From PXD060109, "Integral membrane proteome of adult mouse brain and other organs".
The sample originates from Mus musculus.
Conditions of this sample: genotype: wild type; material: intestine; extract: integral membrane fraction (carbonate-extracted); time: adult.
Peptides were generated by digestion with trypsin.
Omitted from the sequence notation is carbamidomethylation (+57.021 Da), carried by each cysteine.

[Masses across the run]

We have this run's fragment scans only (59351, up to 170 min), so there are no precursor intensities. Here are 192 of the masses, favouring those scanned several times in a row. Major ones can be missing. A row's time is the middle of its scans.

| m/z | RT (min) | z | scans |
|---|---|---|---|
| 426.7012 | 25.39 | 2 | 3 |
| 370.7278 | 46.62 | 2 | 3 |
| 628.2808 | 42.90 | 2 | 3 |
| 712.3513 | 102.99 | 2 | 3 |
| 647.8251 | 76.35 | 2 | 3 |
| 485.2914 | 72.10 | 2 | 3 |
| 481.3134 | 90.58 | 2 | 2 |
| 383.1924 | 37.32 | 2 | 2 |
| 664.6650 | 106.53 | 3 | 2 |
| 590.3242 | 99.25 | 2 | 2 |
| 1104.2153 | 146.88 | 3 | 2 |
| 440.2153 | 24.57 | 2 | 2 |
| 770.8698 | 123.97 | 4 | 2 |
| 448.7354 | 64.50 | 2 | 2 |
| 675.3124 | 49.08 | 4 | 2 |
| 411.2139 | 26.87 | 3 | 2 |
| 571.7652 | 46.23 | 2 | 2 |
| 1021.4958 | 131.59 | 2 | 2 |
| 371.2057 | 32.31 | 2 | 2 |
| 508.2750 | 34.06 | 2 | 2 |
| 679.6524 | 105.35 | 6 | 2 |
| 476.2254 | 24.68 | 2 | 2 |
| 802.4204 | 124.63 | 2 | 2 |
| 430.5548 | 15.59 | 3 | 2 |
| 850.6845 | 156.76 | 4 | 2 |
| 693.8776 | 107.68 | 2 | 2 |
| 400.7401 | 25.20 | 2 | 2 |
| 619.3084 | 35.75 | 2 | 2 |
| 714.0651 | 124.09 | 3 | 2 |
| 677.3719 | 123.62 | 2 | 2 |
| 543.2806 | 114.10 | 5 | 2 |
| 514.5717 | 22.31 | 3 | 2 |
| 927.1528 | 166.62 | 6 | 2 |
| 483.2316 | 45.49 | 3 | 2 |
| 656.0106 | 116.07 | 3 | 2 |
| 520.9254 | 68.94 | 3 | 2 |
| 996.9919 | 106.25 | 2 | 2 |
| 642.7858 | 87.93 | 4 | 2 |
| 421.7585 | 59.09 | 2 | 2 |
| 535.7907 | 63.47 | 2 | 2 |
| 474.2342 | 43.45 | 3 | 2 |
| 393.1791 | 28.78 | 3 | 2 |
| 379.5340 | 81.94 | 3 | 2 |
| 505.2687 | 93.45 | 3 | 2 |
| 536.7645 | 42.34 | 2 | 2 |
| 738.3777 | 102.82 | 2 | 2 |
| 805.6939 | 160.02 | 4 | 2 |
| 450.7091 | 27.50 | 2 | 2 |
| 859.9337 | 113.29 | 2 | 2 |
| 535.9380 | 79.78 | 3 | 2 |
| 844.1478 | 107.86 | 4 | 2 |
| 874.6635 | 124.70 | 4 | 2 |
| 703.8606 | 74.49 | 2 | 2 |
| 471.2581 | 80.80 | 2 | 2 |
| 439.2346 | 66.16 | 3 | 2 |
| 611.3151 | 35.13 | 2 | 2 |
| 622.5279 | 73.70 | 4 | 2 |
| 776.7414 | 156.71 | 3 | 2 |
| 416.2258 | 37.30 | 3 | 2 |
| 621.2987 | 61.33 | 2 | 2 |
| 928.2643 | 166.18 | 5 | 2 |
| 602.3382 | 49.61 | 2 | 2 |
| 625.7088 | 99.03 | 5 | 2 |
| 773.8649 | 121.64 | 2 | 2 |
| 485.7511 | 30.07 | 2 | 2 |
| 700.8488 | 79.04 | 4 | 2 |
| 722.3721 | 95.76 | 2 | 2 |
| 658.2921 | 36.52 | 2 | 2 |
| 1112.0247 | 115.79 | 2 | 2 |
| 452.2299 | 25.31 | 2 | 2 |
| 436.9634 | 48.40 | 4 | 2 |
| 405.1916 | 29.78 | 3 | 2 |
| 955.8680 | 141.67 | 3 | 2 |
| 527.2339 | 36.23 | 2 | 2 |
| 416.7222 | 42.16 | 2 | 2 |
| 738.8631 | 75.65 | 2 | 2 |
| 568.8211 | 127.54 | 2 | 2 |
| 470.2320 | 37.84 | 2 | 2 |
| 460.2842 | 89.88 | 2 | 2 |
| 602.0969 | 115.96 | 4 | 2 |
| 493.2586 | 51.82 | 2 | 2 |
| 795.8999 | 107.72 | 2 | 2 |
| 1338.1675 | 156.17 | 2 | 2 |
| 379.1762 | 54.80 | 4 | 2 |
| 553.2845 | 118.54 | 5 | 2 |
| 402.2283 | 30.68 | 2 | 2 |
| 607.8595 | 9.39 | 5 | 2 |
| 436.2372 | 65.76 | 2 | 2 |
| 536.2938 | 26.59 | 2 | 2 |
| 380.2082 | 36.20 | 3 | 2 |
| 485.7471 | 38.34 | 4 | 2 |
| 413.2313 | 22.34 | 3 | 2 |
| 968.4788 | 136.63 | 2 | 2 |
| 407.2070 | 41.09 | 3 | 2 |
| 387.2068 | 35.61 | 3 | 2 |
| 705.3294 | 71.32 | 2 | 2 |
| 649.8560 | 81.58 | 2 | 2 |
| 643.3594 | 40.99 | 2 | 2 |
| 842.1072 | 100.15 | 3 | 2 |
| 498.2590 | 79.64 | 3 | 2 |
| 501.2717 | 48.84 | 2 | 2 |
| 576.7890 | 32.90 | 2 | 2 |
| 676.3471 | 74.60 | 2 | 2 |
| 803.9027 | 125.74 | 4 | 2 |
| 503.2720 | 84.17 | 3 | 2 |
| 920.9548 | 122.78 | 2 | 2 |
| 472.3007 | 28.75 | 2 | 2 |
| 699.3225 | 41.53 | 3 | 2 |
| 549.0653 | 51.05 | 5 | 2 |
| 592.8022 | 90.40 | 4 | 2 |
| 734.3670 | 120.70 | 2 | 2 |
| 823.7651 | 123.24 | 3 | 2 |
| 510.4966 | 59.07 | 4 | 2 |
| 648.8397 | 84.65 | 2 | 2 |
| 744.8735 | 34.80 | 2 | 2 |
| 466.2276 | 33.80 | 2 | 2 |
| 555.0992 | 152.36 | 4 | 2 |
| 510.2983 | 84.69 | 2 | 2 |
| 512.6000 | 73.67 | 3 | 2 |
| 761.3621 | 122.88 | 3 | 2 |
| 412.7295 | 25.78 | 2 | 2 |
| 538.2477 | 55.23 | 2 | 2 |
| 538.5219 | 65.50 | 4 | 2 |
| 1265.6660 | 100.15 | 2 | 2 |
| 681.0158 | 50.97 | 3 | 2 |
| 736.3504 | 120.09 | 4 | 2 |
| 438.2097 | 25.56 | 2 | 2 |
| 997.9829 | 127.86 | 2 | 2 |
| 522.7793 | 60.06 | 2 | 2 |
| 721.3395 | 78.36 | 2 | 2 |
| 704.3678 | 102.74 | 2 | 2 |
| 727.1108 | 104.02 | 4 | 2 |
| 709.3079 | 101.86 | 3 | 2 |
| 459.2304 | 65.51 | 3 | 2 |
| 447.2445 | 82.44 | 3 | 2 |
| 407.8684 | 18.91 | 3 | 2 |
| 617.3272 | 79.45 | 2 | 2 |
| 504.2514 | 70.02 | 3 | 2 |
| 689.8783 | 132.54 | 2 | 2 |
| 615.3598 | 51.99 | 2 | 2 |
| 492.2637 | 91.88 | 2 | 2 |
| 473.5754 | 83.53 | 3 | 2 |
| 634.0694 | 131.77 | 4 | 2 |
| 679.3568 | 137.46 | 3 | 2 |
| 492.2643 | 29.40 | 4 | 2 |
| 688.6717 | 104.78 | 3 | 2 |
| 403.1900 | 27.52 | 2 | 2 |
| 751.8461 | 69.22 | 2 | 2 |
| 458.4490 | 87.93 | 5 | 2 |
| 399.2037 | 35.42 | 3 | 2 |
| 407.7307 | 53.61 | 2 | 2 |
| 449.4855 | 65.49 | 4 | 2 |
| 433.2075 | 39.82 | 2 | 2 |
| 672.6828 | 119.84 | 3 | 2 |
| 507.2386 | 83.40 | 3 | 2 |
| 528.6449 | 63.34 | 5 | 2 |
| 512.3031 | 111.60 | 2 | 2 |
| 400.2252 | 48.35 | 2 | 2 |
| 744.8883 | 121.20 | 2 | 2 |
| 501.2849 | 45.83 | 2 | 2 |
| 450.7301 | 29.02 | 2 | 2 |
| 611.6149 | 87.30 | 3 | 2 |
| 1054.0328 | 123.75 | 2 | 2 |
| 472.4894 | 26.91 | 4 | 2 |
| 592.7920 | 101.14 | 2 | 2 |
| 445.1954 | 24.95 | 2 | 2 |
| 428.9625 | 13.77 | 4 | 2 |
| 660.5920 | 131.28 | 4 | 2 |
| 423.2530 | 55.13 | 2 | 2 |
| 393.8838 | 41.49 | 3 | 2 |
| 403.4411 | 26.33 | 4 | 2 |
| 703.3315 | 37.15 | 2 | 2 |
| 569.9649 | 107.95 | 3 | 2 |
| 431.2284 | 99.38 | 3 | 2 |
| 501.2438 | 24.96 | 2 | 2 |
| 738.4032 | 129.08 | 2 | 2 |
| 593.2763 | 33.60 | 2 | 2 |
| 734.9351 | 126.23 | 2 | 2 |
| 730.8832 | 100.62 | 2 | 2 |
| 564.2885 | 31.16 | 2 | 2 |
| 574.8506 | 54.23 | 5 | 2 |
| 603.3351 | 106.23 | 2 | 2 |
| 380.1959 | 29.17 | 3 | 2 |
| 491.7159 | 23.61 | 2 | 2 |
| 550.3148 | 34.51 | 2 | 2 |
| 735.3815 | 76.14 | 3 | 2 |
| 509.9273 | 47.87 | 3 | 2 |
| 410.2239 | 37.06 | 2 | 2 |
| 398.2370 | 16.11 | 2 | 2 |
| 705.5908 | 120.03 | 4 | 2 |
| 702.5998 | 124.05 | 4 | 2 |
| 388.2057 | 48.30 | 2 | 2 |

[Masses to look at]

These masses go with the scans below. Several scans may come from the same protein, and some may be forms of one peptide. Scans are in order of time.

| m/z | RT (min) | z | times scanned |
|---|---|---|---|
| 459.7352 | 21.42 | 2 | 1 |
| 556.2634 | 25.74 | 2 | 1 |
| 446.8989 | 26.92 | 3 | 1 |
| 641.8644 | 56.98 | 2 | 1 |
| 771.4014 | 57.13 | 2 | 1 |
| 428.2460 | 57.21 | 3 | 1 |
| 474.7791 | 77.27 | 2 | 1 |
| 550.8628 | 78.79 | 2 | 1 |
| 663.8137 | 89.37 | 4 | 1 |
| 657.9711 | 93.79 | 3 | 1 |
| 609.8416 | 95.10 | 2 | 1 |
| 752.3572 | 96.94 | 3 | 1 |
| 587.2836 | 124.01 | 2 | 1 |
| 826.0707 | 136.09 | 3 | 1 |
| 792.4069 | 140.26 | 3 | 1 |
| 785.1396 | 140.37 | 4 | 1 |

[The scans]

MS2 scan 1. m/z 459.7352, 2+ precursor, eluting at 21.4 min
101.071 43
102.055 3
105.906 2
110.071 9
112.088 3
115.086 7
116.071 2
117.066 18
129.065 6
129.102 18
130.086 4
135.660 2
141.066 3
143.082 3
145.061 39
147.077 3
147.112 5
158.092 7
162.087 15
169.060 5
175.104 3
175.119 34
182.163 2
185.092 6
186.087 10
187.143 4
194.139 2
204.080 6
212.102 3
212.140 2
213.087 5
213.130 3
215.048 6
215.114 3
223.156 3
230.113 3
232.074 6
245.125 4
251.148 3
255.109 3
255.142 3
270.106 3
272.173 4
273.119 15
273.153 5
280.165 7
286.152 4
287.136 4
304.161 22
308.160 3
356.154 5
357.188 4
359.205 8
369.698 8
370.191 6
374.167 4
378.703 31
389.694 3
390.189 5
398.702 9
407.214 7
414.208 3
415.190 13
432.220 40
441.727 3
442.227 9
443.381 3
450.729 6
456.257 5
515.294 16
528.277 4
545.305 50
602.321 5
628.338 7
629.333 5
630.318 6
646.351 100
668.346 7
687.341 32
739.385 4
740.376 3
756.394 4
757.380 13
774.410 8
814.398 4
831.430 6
Candidate: SGQTLQER, 99%
Interpreted peaks: 646.351 (y(5)); 545.305 (y(4)); 101.071 (imm(Q)); 432.220 (y(3)); 145.061 (b(2)); 175.119 (y(1)); 378.703 (y(6)-H2O(2+)); 304.161 (y(2)); 117.066 (a(2)); 273.119 (b(3)); 757.380 (y(6)-NH3); 415.190 (y(3)-NH3); 186.087 (int GQ); 774.410 (y(6)); 628.338 (y(5)-H2O); 407.214 (y(7)-H2O(2+)); 158.092 (y(1)-NH3); 831.430 (y(7)); 450.729 (prec-H2O(2+)); 273.153 (y(4)(2+)); 356.154 (b(4)-H2O); 814.398 (y(7)-NH3); 374.167 (b(4)); 756.394 (y(6)-H2O); 245.125 (a(3)); 287.136 (y(2)-NH3); 528.277 (y(4)-NH3); 286.152 (y(2)-H2O); 414.208 (y(3)-H2O); 102.055 (imm(E)); 112.088 (imm(R-NH3)); 230.113 (int QT); 255.109 (b(3)-H2O); 212.102 (int QT-H2O)

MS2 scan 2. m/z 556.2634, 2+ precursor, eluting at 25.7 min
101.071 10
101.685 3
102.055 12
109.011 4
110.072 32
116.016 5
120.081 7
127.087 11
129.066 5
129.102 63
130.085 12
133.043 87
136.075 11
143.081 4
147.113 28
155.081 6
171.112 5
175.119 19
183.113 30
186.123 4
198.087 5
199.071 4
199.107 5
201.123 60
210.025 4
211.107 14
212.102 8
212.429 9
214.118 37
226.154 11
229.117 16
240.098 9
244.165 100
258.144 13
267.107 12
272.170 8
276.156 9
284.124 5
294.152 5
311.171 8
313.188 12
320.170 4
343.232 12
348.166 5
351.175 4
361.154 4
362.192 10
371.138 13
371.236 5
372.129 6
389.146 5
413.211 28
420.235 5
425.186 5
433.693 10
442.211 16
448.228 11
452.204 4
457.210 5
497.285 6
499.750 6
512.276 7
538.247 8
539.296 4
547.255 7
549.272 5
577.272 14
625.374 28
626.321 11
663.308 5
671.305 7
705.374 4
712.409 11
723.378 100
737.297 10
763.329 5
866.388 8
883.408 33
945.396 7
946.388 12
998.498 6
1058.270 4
Candidate: EVCPNVHEK, 99%
Interpreted peaks: 723.378 (y(6)); 133.043 (imm(C(cam))); 129.102 (y(1)-H2O); 201.123 (a(2)); 883.408 (y(7)); 110.072 (imm(H)); 413.211 (y(3)); 147.113 (y(1)); 442.211 (y(7)(2+)); 229.117 (b(2)); 577.272 (int PNVHE); 211.107 (b(2)-H2O); 258.144 (y(2)-H2O); 371.138 (b(3)-H2O); 130.085 (y(1)-NH3); 102.055 (a(1)); 626.321 (y(5)); 448.228 (int PNVH); 362.192 (y(6)(2+)); 433.693 (y(7)-NH3(2+)); 276.156 (y(2)); 866.388 (y(7)-NH3); 311.171 (int PNV); 512.276 (y(4)); 547.255 (prec-H2O(2+)); 389.146 (b(3)); 361.154 (a(3)); 705.374 (y(6)-H2O); 351.175 (int NVH)

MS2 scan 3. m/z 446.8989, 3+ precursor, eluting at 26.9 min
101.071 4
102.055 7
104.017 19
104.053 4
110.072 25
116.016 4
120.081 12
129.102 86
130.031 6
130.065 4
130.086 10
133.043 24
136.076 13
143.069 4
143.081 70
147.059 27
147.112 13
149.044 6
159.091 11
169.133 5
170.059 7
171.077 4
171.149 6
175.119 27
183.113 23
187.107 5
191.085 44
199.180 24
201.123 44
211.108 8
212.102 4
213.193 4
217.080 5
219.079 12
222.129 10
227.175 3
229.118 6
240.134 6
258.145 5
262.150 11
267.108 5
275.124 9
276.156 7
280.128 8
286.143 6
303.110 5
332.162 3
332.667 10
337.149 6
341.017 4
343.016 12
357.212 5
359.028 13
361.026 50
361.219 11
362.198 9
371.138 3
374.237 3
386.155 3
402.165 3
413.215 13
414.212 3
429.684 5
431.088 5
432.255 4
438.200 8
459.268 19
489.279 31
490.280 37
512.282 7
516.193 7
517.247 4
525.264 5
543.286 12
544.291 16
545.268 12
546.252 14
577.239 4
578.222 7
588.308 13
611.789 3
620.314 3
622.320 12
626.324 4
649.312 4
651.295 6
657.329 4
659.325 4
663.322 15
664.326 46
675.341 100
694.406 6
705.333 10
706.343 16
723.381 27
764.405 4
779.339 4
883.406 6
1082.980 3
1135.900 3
Compared with scan 2, the neutral mass is about 227.16 Da heavier. The peaks in common include that scan's y(1), y(2), y(3), y(4), y(5), y(6), y(6)(2+) and y(7).
Candidate: VKEVCPNVHEK, 90%
Interpreted peaks: 129.102 (y(1)-H2O); 723.381 (y(6)); 110.072 (imm(H)); 133.043 (imm(C(cam))); 706.343 (y(6)-NH3); 147.112 (y(1)); 413.215 (y(3)); 130.086 (y(1)-NH3); 362.198 (y(6)(2+)); 276.156 (y(2)); 102.055 (imm(E)); 512.282 (y(4)); 883.406 (y(7)); 258.145 (y(2)-H2O); 357.212 (b(3)); 626.324 (y(5)); 620.314 (y(10)(2+)); 611.789 (y(10)-NH3(2+)); 414.212 (b(7)(2+))

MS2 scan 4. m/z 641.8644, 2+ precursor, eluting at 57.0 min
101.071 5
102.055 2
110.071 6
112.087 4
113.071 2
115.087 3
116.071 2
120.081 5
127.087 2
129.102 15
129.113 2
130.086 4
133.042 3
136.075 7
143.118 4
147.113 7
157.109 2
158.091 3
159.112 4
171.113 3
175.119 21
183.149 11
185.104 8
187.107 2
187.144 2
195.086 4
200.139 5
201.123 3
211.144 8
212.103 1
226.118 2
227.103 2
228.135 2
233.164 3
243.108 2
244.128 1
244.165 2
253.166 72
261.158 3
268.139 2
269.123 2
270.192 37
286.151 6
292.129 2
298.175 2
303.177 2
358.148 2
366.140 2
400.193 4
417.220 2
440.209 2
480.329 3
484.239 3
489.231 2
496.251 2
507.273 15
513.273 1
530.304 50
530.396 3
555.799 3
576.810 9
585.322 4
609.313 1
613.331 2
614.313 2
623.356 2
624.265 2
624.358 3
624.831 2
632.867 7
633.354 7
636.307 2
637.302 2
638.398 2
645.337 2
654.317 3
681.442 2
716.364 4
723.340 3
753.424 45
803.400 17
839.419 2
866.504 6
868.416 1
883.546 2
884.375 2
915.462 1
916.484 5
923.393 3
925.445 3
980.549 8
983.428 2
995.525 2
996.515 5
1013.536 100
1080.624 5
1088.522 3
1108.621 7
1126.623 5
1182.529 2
Candidate: IRPISADLNQR, 99%
Interpreted peaks: 1013.536 (y(9)); 253.166 (b(2)-NH3); 530.304 (y(4)); 753.424 (b(7)); 270.192 (b(2)); 175.119 (y(1)); 803.400 (y(7)); 507.273 (y(9)(2+)); 183.149 (int PI-CO); 576.810 (y(10)-NH3(2+)); 980.549 (b(9)); 211.144 (int PI); 633.354 (prec-NH3(2+)); 866.504 (b(8)); 286.151 (y(2)-NH3); 101.071 (imm(Q)); 996.515 (y(9)-NH3); 200.139 (int LN-CO); 916.484 (y(8)); 400.193 (y(3)-NH3); 585.322 (y(10)(2+)); 716.364 (y(6)); 112.087 (imm(R-NH3)); 484.239 (int PISAD); 158.091 (y(1)-NH3); 480.329 (b(4)); 201.123 (int IS); 228.135 (int LN); 645.337 (y(5)); 995.525 (y(9)-H2O); 417.220 (y(3)); 298.175 (int PIS); 303.177 (y(2)); 157.109 (y(1)-H2O); 129.113 (imm(R)); 638.398 (b(6)); 243.108 (int NQ); 513.273 (y(4)-NH3)

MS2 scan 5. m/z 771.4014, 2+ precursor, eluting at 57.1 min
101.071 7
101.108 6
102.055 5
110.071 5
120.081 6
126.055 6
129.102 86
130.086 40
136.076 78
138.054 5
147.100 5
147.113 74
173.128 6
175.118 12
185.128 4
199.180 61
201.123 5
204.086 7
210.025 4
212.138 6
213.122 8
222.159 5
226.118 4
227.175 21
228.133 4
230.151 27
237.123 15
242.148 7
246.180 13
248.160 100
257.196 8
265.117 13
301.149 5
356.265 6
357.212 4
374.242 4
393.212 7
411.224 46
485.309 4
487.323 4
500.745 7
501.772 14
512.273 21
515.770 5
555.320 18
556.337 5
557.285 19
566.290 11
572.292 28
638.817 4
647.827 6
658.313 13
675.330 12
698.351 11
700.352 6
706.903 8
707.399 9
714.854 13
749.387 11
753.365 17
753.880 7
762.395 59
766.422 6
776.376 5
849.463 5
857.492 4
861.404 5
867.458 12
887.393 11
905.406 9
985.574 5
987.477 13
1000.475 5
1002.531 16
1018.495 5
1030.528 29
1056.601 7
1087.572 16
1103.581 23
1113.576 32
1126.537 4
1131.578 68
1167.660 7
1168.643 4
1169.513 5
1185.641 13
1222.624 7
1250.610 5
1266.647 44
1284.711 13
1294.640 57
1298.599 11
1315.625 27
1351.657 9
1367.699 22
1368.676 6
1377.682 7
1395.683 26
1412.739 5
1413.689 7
Candidate: LIGDRPNTYTYTK, 99%
Interpreted peaks: 248.160 (y(2)); 129.102 (y(1)-H2O); 136.076 (imm(Y)); 147.113 (y(1)); 1131.578 (b(10)); 199.180 (a(2)); 762.395 (prec-H2O(2+)); 1294.640 (b(11)); 411.224 (y(3)); 1266.647 (a(11)); 130.086 (y(1)-NH3); 1113.576 (b(10)-H2O); 1030.528 (b(9)); 572.292 (y(9)(2+)); 1315.625 (y(11)); 230.151 (y(2)-H2O); 1395.683 (b(12)); 1103.581 (a(10)); 1367.699 (a(12)); 227.175 (b(2)); 512.273 (y(4)); 557.285 (b(10)-H2O(2+)); 555.320 (b(5)); 1002.531 (a(9)); 237.123 (int TY-CO); 987.477 (y(8)); 658.313 (y(11)(2+)); 265.117 (int TY); 714.854 (y(12)(2+)); 867.458 (b(8)); 675.330 (y(5)); 698.351 (b(12)(2+)); 566.290 (b(10)(2+)); 749.387 (b(7)-NH3); 1298.599 (y(11)-NH3); 1377.682 (b(12)-H2O); 393.212 (y(3)-H2O); 766.422 (b(7)); 647.827 (b(11)(2+)); 101.108 (imm(K)); 515.770 (b(9)(2+)); 849.463 (b(8)-H2O); 776.376 (y(6)); 1126.537 (y(9)-NH3); 638.817 (b(11)-H2O(2+))

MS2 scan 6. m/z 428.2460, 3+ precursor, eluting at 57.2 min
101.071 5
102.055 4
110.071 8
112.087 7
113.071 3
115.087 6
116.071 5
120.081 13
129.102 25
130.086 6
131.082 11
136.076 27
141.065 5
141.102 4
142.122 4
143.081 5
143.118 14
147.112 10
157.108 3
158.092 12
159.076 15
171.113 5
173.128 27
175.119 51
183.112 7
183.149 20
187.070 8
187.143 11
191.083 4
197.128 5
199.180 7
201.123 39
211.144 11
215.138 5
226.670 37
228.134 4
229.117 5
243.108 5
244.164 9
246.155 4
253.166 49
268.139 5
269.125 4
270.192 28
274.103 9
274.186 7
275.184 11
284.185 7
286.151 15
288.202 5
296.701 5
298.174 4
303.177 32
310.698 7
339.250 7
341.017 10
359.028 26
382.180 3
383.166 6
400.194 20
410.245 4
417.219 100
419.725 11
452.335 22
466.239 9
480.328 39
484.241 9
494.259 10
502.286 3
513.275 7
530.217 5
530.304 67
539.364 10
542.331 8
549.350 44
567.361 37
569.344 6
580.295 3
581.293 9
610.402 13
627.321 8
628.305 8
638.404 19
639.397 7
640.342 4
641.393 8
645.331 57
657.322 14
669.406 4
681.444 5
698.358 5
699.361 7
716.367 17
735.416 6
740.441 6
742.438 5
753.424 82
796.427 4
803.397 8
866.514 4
The same neutral mass as scan 4, at another charge and at about the same time. Recurring here: scan 4's b(8), y(1), y(2), y(3), y(4), y(5), y(6) and y(7).
Candidate: IRPISADLNQR, 99%
Interpreted peaks: 417.219 (y(3)); 753.424 (b(7)); 530.304 (y(4)); 645.331 (y(5)); 175.119 (y(1)); 253.166 (b(2)-NH3); 549.350 (b(5)-H2O); 480.328 (b(4)); 201.123 (int IS); 567.361 (b(5)); 303.177 (y(2)); 270.192 (b(2)); 173.128 (int IS-CO); 452.335 (a(4)); 183.149 (int PI-CO); 400.194 (y(3)-NH3); 638.404 (b(6)); 716.367 (y(6)); 159.076 (int SA); 286.151 (y(2)-NH3); 610.402 (a(6)); 158.092 (y(1)-NH3); 131.082 (int SA-CO); 211.144 (int PI); 539.364 (a(5)); 484.241 (int PISAD); 274.103 (int SAD); 628.305 (y(5)-NH3); 803.397 (y(7)); 187.070 (int AD); 627.321 (y(5)-H2O); 310.698 (b(6)-H2O(2+)); 112.087 (imm(R-NH3)); 513.275 (y(4)-NH3); 183.112 (int IS-H2O); 284.185 (b(5)(2+)); 339.250 (a(3)); 735.416 (b(7)-H2O); 141.065 (int SA-H2O); 243.108 (int NQ); 698.358 (y(6)-H2O); 229.117 (int DL); 101.071 (imm(Q)); 228.134 (int LN); 298.174 (int PIS); 866.514 (b(8)); 157.108 (y(1)-H2O)

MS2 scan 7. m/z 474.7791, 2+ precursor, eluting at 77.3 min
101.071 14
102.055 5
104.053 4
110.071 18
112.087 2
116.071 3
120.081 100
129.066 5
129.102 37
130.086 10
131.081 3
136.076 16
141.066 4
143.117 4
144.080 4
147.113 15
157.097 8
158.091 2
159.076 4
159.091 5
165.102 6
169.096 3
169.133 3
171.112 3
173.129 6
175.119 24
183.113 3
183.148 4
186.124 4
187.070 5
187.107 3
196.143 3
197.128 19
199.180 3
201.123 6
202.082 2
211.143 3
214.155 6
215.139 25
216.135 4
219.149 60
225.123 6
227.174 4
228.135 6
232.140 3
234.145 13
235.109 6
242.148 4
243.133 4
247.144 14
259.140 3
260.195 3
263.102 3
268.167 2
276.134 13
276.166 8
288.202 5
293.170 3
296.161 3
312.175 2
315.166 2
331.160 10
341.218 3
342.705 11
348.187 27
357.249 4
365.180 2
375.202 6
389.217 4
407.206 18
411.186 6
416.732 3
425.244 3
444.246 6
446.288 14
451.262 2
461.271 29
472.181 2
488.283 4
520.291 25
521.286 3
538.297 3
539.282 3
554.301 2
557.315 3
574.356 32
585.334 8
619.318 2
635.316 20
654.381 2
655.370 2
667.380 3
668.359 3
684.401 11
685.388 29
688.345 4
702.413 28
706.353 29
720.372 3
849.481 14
Candidate: VFQILNSK, 99%
Interpreted peaks: 120.081 (imm(F)); 219.149 (a(2)); 129.102 (y(1)-H2O); 574.356 (y(5)); 461.271 (y(4)); 685.388 (y(6)-NH3); 702.413 (y(6)); 348.187 (y(3)); 147.113 (y(1)); 849.481 (y(7)); 101.071 (imm(Q)); 247.144 (b(2)); 276.134 (int FQ); 234.145 (y(2)); 684.401 (y(6)-H2O); 342.705 (y(6)-H2O(2+)); 331.160 (y(3)-NH3); 130.086 (y(1)-NH3); 375.202 (b(3)); 444.246 (y(4)-NH3); 228.135 (int LN); 214.155 (int QI-CO); 488.283 (b(4)); 242.148 (int QI); 227.174 (int IL); 389.217 (int FQI); 216.135 (y(2)-H2O); 199.180 (int IL-CO); 425.244 (y(7)(2+)); 341.218 (int ILN); 416.732 (y(7)-NH3(2+)); 315.166 (int LNS); 202.082 (int NS)

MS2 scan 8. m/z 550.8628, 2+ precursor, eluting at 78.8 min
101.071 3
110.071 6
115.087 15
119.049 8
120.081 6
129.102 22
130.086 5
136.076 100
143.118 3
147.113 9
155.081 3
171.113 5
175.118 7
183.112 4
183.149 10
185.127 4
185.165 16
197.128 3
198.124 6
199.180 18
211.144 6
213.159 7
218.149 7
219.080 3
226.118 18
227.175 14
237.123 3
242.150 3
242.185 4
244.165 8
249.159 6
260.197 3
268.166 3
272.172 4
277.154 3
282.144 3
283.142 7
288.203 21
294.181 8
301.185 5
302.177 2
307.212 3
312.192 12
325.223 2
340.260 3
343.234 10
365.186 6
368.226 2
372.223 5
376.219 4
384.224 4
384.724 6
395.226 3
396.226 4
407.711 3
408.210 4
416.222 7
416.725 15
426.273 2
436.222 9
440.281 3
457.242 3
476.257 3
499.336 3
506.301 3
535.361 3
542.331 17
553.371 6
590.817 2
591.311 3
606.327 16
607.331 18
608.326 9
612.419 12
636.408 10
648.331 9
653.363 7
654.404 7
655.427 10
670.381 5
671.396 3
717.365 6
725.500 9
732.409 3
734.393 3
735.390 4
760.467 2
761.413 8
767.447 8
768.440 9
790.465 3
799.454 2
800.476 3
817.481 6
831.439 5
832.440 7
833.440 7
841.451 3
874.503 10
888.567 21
Candidate: VIYILVRPK, 99%
Interpreted peaks: 136.076 (imm(Y)); 129.102 (y(1)-H2O); 888.567 (y(7)); 185.165 (a(2)); 612.419 (y(5)); 725.500 (y(6)); 147.113 (y(1)); 244.165 (y(2)); 213.159 (b(2)); 130.086 (y(1)-NH3); 376.219 (b(3)); 499.336 (y(4))
Probable co-eluting peptide: KLTPITYPQGLAM(+15.99)AK (3+, m/z 549.98): 218.149 (y(2)); 242.185 (b(2)); 343.234 (b(3)); 365.186 (y(3)); 436.222 (y(4)); 553.371 (b(5)); 606.327 (y(6)); 817.481 (b(7)); 831.439 (y(8))

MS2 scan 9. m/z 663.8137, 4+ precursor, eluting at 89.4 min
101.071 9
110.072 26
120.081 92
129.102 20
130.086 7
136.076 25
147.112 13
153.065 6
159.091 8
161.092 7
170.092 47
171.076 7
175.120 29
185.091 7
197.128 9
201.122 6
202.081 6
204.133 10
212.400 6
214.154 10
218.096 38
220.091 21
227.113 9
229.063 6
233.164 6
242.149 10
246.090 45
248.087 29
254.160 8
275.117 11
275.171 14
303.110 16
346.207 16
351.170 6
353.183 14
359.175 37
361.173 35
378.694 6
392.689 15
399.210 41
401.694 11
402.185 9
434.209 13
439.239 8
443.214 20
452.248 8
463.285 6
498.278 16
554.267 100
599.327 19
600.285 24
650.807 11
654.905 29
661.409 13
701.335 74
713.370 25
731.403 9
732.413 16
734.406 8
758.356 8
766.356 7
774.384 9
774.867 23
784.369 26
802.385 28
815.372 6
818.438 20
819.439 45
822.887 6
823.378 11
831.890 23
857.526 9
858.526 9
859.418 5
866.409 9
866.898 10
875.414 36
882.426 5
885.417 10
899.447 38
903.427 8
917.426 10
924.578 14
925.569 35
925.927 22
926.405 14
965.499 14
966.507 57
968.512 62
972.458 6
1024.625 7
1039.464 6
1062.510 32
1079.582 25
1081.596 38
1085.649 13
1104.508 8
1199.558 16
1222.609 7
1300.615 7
Candidate: RPNADFTTSNFTTHYWNTVSHR, 99%
Interpreted peaks: 554.267 (b(5)); 120.081 (imm(F)); 701.335 (b(6)); 399.210 (y(3)); 899.447 (y(7)); 875.414 (y(14)(2+)); 1062.510 (y(8)); 175.120 (y(1)); 802.385 (b(7)); 784.369 (b(7)-H2O); 110.072 (imm(H)); 713.370 (y(6)); 136.076 (imm(Y)); 600.285 (y(9)(2+)); 774.867 (y(12)(2+)); 831.890 (y(13)(2+)); 925.927 (y(15)(2+)); 443.214 (b(8)-H2O(2+)); 599.327 (y(5)); 1199.558 (y(9)); 498.278 (y(4)); 392.689 (b(7)-H2O(2+)); 434.209 (y(10)(3+)); 823.378 (y(13)-NH3(2+)); 401.694 (b(7)(2+)); 650.807 (y(10)(2+)); 866.898 (y(14)-NH3(2+)); 917.426 (y(15)-NH3(2+)); 885.417 (b(8)-H2O); 866.409 (y(14)-H2O(2+)); 774.384 (a(7)); 903.427 (b(8)); 439.239 (b(4)); 1104.508 (b(10)); 159.091 (imm(W)); 254.160 (b(2)); 1300.615 (y(10)); 766.356 (y(12)-NH3(2+)); 202.081 (int SN); 201.122 (int TV); 972.458 (b(9)-H2O); 822.887 (y(13)-H2O(2+)); 351.170 (b(6)(2+)); 882.426 (y(7)-NH3)
Probable co-eluting peptide: NMLFSGTNIAAGK (2+, m/z 662.34): 147.112 (y(1)); 204.133 (y(2)); 246.090 (b(2)); 275.171 (y(3)); 346.207 (y(4)); 359.175 (b(3)); 731.403 (y(8)); 818.438 (y(9)); 965.499 (y(10))

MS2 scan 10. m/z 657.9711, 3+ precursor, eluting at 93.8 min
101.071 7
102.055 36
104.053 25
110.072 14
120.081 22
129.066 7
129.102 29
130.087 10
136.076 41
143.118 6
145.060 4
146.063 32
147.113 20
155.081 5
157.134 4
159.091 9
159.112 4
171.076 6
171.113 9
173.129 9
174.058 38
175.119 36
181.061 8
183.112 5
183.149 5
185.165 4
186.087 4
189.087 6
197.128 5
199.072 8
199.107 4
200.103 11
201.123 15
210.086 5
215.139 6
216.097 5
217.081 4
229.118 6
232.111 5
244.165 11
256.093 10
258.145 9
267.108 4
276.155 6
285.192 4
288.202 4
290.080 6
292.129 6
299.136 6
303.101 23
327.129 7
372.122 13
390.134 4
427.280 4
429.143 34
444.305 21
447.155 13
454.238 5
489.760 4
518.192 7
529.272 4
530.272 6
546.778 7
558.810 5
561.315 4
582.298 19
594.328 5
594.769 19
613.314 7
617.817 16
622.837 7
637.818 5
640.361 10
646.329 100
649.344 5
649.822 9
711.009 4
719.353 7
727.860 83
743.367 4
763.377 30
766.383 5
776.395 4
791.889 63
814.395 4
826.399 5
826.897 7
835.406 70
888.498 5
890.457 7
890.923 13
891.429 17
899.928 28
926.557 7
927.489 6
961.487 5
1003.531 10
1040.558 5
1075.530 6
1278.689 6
Candidate: (+42.01)-MESGAYGAANAGGSFDLRR, 99%
Interpreted peaks: 646.329 (y(13)(2+)); 727.860 (y(14)(2+)); 835.406 (y(17)(2+)); 791.889 (y(16)(2+)); 136.076 (imm(Y)); 174.058 (b(1)); 102.055 (imm(E)); 175.119 (y(1)); 429.143 (b(4)-H2O); 146.063 (a(1)); 763.377 (y(15)(2+)); 899.928 (y(18)(2+)); 104.053 (imm(M)); 303.101 (b(2)); 120.081 (imm(F)); 444.305 (y(3)); 582.298 (y(11)(2+)); 891.429 (y(18)-H2O(2+) M+1); 617.817 (y(12)(2+)); 201.123 (int DL-CO); 890.923 (y(18)-H2O(2+)); 372.122 (b(3)-H2O); 447.155 (b(4)); 200.103 (int GAA); 199.072 (int ES-H2O); 890.457 (y(8)-NH3); 129.066 (int GA); 826.897 (y(17)-NH3(2+)); 518.192 (b(5)); 101.071 (int GA-CO); 719.353 (y(14)-NH3(2+)); 546.778 (y(10)(2+)); 1075.530 (y(10)-NH3); 189.087 (int ES-CO); 292.129 (int GAY); 229.118 (int DL); 961.487 (y(9)-NH3); 637.818 (y(13)-NH3(2+)); 216.097 (int SGA); 826.399 (y(17)-H2O(2+)); 454.238 (y(8)(2+)); 145.060 (int SG); 217.081 (int ES); 186.087 (int AN); 390.134 (b(3)); 427.280 (y(3)-NH3); 489.760 (y(9)(2+))

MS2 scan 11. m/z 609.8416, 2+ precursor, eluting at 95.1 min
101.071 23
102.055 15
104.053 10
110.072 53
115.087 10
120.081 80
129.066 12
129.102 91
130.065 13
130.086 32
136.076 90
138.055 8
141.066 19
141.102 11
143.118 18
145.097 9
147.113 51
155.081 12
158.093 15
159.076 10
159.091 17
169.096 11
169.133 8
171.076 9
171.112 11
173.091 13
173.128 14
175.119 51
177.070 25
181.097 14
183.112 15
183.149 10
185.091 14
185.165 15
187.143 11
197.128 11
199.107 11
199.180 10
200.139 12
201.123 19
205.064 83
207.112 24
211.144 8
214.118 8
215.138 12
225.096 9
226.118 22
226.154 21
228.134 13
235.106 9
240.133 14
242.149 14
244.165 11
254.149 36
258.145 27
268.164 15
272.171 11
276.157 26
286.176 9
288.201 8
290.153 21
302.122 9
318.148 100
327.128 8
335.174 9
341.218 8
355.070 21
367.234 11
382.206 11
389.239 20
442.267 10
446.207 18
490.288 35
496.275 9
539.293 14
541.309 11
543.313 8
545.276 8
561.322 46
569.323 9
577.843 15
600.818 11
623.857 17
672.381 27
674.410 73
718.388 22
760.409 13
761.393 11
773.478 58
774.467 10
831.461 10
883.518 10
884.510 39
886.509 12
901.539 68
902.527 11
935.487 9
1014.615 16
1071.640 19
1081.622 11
Candidate: M(+15.99)GLQVLATIEK, 99%
Interpreted peaks: 318.148 (b(3)); 129.102 (y(1)-H2O); 205.064 (b(2)); 674.410 (y(6)); 901.539 (y(8)); 773.478 (y(7)); 147.113 (y(1)); 561.322 (y(5)); 884.510 (y(8)-NH3); 254.149 (b(3)-CH4SO); 490.288 (y(4)); 130.086 (y(1)-NH3); 258.145 (y(2)-H2O); 276.157 (y(2)); 177.070 (a(2)); 101.071 (imm(Q)); 290.153 (a(3)); 389.239 (y(3)); 141.066 (b(2)-CH4SO); 1071.640 (y(10)); 446.207 (b(4)); 1014.615 (y(9)); 102.055 (imm(E)); 577.843 (prec-CH4SO(2+)); 268.164 (int LAT-H2O); 382.206 (b(4)-CH4SO); 883.518 (y(8)-H2O); 442.267 (y(8)-H2O(2+)); 104.053 (imm(M)); 286.176 (int LAT); 543.313 (y(5)-H2O); 545.276 (b(5)); 341.218 (int LQV)

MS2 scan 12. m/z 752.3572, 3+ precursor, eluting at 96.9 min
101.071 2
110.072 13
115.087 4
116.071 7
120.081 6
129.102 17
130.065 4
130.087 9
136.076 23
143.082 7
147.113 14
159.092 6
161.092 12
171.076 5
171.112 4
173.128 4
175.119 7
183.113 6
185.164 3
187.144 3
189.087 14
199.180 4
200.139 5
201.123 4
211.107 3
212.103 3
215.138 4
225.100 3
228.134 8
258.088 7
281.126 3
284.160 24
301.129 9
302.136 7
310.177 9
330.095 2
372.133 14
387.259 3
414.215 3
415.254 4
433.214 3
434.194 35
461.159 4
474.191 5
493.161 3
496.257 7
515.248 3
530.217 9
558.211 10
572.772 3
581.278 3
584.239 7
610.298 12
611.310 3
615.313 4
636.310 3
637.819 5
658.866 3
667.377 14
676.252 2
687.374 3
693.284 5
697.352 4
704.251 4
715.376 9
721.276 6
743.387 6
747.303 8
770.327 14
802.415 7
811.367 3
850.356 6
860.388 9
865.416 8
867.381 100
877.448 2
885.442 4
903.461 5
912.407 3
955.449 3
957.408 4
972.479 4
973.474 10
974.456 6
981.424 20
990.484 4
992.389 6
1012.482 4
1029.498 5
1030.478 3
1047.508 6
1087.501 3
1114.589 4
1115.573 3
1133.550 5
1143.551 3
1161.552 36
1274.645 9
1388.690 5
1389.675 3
Candidate: STLIYHSTSGNLNPCNWYK, 99%
Interpreted peaks: 867.381 (y(6)); 1161.552 (b(11)); 434.194 (y(6)(2+)); 284.160 (b(3)-H2O); 136.076 (imm(Y)); 981.424 (y(7)); 129.102 (y(1)-H2O); 770.327 (y(5)); 147.113 (y(1)); 372.133 (int NPC); 189.087 (b(2)); 110.072 (imm(H)); 161.092 (a(2)); 610.298 (y(4)); 558.211 (int PCNW); 130.087 (y(1)-NH3); 301.129 (int YH); 1274.645 (b(12)); 715.376 (b(6)); 310.177 (y(2)); 228.134 (int NL); 496.257 (y(3)); 258.088 (int PC); 802.415 (b(7)); 159.092 (imm(W)); 721.276 (int PCNWY); 850.356 (y(6)-NH3); 1047.508 (b(10)); 171.076 (b(2)-H2O); 200.139 (int NL-CO); 1388.690 (b(13)); 903.461 (b(8)); 1029.498 (b(10)-H2O); 1133.550 (a(11)); 637.819 (b(12)(2+)); 215.138 (int TL); 972.479 (b(9)-H2O); 461.159 (int CNW); 415.254 (b(4)); 885.442 (b(8)-H2O); 990.484 (b(9)); 187.144 (int TL-CO); 212.103 (int NP); 572.772 (b(11)-NH3(2+)); 581.278 (b(11)(2+)); 414.215 (int IYH); 1143.551 (b(11)-H2O); 225.100 (int HS); 515.248 (b(10)-H2O(2+)); 387.259 (a(4))

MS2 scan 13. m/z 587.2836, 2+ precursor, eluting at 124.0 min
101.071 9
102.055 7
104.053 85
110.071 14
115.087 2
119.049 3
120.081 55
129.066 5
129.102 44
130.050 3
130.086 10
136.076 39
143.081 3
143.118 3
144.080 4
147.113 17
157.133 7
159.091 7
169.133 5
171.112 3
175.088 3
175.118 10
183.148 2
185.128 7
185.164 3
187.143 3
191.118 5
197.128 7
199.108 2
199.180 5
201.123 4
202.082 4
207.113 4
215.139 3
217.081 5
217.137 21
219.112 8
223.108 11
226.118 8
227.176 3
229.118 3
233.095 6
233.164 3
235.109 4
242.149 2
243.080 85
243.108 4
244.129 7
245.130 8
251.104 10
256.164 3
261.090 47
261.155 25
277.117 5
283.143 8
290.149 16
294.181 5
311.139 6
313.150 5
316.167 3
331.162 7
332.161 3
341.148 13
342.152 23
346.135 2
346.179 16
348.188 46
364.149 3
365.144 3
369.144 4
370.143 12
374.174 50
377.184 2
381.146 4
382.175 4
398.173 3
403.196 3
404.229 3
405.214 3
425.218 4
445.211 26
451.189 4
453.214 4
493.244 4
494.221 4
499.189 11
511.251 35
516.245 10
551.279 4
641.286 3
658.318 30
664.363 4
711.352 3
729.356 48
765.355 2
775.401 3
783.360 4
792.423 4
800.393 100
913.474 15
Candidate: (+42.01)-SMIAAFYSNK, 99%
Interpreted peaks: 800.393 (y(7)); 104.053 (imm(M)); 243.080 (b(2)-H2O); 120.081 (imm(F)); 374.174 (b(3)); 729.356 (y(6)); 261.090 (b(2)); 348.188 (y(3)); 129.102 (y(1)-H2O); 136.076 (imm(Y)); 511.251 (y(4)); 658.318 (y(5)); 445.211 (b(4)); 261.155 (y(2)); 217.137 (int MI-CO); 147.113 (y(1)); 290.149 (int AAF); 346.179 (a(3)); 913.474 (y(8)); 223.108 (int YS-CO); 130.086 (y(1)-NH3); 516.245 (b(5)); 251.104 (int YS); 245.130 (int MI); 283.143 (int FY-CO); 219.112 (int AF); 157.133 (int IA-CO); 185.128 (int IA); 102.055 (a(1)); 331.162 (y(3)-NH3); 244.129 (y(2)-NH3); 311.139 (int FY); 233.095 (a(2)); 191.118 (int AF-CO); 783.360 (y(7)-NH3); 453.214 (int AAFY); 494.221 (y(4)-NH3); 202.082 (int SN); 382.175 (int AFY); 493.244 (y(4)-H2O); 256.164 (int IAA); 641.286 (y(5)-NH3); 143.081 (int AA); 365.144 (int YSN); 398.173 (int FYS); 711.352 (y(6)-H2O); 316.167 (int MIA); 130.050 (b(1)); 115.087 (int AA-CO)

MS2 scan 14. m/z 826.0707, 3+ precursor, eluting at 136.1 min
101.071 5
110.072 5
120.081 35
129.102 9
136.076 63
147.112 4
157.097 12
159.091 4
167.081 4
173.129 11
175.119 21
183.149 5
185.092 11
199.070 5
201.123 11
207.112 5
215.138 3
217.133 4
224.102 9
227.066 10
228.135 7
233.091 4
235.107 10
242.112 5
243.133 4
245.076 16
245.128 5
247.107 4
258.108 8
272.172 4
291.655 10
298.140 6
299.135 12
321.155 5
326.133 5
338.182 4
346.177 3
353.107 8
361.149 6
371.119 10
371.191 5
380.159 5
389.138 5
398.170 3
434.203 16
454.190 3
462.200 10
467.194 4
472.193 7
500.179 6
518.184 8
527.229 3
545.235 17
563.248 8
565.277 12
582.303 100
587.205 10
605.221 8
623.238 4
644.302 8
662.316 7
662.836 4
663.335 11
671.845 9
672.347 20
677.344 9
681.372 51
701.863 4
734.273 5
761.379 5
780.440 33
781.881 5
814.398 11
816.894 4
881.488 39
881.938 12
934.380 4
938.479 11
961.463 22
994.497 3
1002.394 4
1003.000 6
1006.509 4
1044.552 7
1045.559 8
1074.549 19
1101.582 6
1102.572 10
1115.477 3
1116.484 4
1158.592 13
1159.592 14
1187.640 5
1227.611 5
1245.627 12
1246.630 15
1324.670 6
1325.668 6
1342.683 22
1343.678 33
Candidate: EDVQELLSCTNIIFHCAATVR, 99%
Interpreted peaks: 120.081 (imm(F)); 961.463 (y(8)); 175.119 (y(1)); 1074.549 (y(9)); 245.076 (b(2)); 881.938 (y(15)(2+)); 814.398 (y(7)); 938.479 (y(16)(2+)); 227.066 (b(2)-H2O); 677.344 (y(6)); 1003.000 (y(17)(2+)); 1187.640 (y(10)); 110.072 (imm(H)); 781.881 (y(13)(2+)); 326.133 (b(3)-H2O); 101.071 (imm(Q)); 701.863 (y(12)(2+)); 994.497 (y(17)-NH3(2+)); 454.190 (b(4)-H2O)

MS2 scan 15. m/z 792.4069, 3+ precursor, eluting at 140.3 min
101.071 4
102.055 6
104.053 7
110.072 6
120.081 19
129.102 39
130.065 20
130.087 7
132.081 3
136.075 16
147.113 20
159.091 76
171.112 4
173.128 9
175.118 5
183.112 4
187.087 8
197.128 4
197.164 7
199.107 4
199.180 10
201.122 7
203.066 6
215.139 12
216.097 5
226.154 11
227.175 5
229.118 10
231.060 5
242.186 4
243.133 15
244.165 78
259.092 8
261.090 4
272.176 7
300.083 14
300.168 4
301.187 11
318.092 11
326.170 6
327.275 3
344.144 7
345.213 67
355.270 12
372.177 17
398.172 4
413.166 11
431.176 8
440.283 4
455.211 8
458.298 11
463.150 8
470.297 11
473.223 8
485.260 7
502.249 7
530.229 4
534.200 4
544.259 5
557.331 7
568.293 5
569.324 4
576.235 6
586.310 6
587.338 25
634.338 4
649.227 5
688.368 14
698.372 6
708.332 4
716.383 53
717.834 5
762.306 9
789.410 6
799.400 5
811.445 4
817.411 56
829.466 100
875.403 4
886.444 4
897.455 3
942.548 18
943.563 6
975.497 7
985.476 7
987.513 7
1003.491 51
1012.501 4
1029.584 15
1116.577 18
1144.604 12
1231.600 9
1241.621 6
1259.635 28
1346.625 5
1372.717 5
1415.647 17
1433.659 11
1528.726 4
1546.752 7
Candidate: KIIDSMEWLDDSIIEEITPK, 99%
Interpreted peaks: 829.466 (y(7)); 244.165 (y(2)); 159.091 (imm(W)); 345.213 (y(3)); 817.411 (b(7)); 716.383 (y(6)); 1003.491 (b(8)); 129.102 (y(1)-H2O); 1259.635 (y(11)); 587.338 (y(5)); 147.113 (y(1)); 1116.577 (b(9)); 942.548 (y(8)); 372.177 (int IEE); 1415.647 (b(12)-H2O); 243.133 (int IE); 1029.584 (y(9)); 300.083 (int DDS-H2O); 688.368 (b(6)); 355.270 (b(3)); 1144.604 (y(10)); 215.139 (int IT); 318.092 (int DDS); 226.154 (y(2)-H2O); 1433.659 (b(12)); 470.297 (b(4)); 458.298 (y(4)); 199.180 (int II-CO); 229.118 (int ID); 1231.600 (b(10)); 173.128 (int SI-CO); 259.092 (int EE); 463.150 (int DSME); 431.176 (int LDDS); 473.223 (int EEIT); 130.087 (y(1)-NH3); 1546.752 (b(13)); 985.476 (b(8)-H2O); 502.249 (b(8)(2+)); 344.144 (int LDD); 485.260 (int IIEE); 201.122 (int SI); 557.331 (b(5)); 272.176 (int WL-CO); 975.497 (a(8)); 104.053 (imm(M)); 102.055 (imm(E)); 203.066 (int DS); 698.372 (y(6)-H2O); 1241.621 (y(11)-H2O); 799.400 (b(7)-H2O); 1346.625 (b(11)); 1372.717 (y(12)); 227.175 (int II); 231.060 (int DD); 197.128 (int IT-H2O); 300.168 (int WL); 242.186 (b(2)); 569.324 (y(5)-H2O); 1528.726 (b(13)-H2O); 199.107 (int TP); 183.112 (int SI-H2O); 708.332 (b(12)-H2O(2+)); 534.200 (int SMEW); 171.112 (int TP-CO); 440.283 (y(4)-H2O); 261.090 (int ME); 327.275 (a(3))

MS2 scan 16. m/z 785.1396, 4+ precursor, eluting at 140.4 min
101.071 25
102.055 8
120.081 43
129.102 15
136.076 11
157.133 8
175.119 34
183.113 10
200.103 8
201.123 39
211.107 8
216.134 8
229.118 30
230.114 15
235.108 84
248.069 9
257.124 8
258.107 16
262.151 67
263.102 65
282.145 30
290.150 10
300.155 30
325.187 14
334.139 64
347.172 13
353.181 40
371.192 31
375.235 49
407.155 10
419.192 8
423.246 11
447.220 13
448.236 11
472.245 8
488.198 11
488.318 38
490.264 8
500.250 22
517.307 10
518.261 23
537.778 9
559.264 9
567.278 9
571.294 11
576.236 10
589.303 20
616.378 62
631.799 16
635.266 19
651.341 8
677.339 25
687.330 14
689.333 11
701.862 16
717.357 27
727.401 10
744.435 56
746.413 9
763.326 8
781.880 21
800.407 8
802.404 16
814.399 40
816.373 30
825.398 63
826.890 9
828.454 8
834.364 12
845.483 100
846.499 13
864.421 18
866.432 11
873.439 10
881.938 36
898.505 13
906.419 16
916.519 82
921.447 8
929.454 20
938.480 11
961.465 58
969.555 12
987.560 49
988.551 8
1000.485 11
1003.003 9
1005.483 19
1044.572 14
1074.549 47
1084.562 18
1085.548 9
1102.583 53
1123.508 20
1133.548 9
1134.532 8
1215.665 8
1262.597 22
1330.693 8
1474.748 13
Relative to scan 14, this peptide measures about 661.34 Da heavier. The peaks in common include that scan's y(7), y(8), y(9), y(12)(2+), y(13)(2+), y(15)(2+), y(16)(2+) and y(17)(2+). Moved by the same mass: that scan's b(2) to 906.419 (b(8) here).
Candidate: DFAISKEDVQELLSCTNIIFHCAATVR, 99%
Interpreted peaks: 235.108 (a(2)); 263.102 (b(2)); 334.139 (b(3)); 825.398 (y(14)(2+)); 961.465 (y(8)); 375.235 (y(3)); 1074.549 (y(9)); 120.081 (imm(F)); 814.399 (y(7)); 353.181 (int QEL-H2O); 881.938 (y(15)(2+)); 175.119 (y(1)); 371.192 (int QEL); 677.339 (y(6)); 101.071 (imm(Q)); 1262.597 (b(11)); 781.880 (y(13)(2+)); 1005.483 (b(9)); 701.862 (y(12)(2+)); 906.419 (b(8)); 631.799 (b(11)(2+)); 447.220 (b(4)); 938.480 (y(16)(2+)); 517.307 (y(5)); 1133.548 (b(10)); 537.778 (y(9)(2+)); 567.278 (b(10)(2+)); 1003.003 (y(17)(2+)); 102.055 (imm(E)); 651.341 (y(11)(2+))

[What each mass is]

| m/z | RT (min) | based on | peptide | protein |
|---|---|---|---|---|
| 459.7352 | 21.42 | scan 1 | SGQTLQER | Far2 |
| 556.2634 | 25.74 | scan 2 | EVCPNVHEK | Far2 |
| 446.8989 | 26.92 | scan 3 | VKEVCPNVHEK | Far2 |
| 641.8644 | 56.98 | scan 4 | IRPISADLNQR | Far2 |
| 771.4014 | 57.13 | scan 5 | LIGDRPNTYTYTK | Far2 |
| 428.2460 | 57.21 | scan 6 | IRPISADLNQR | Far2 |
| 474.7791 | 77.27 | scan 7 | VFQILNSK | Far2 |
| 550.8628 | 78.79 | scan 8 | VIYILVRPK | Far2 |
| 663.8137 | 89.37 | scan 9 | RPNADFTTSNFTTHYWNTVSHR | Far2 |
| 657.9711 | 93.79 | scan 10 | (+42.01)-MESGAYGAANAGGSFDLRR | Syngr2 |
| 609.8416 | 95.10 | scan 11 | M(+15.99)GLQVLATIEK | Far2 |
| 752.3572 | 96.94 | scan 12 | STLIYHSTSGNLNPCNWYK | Far2 |
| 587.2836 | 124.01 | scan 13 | (+42.01)-SMIAAFYSNK | Far2 |
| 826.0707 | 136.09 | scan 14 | EDVQELLSCTNIIFHCAATVR | Far2 |
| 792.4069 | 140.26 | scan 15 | KIIDSMEWLDDSIIEEITPK | Far2 |
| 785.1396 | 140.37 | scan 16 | DFAISKEDVQELLSCTNIIFHCAATVR | Far2 |

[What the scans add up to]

- Scans 1, 2, 3, 4, 5, 6, 7, 8, 9, 11, 12, 13, 14, 15 and 16: 14 peptides of Fatty acyl-CoA reductase 2 (Far2, Q7TNT2). These scans cover residues 2-11, 39-63, 68-116, 176-208, 299-328 and 337-358 of its 515 residues.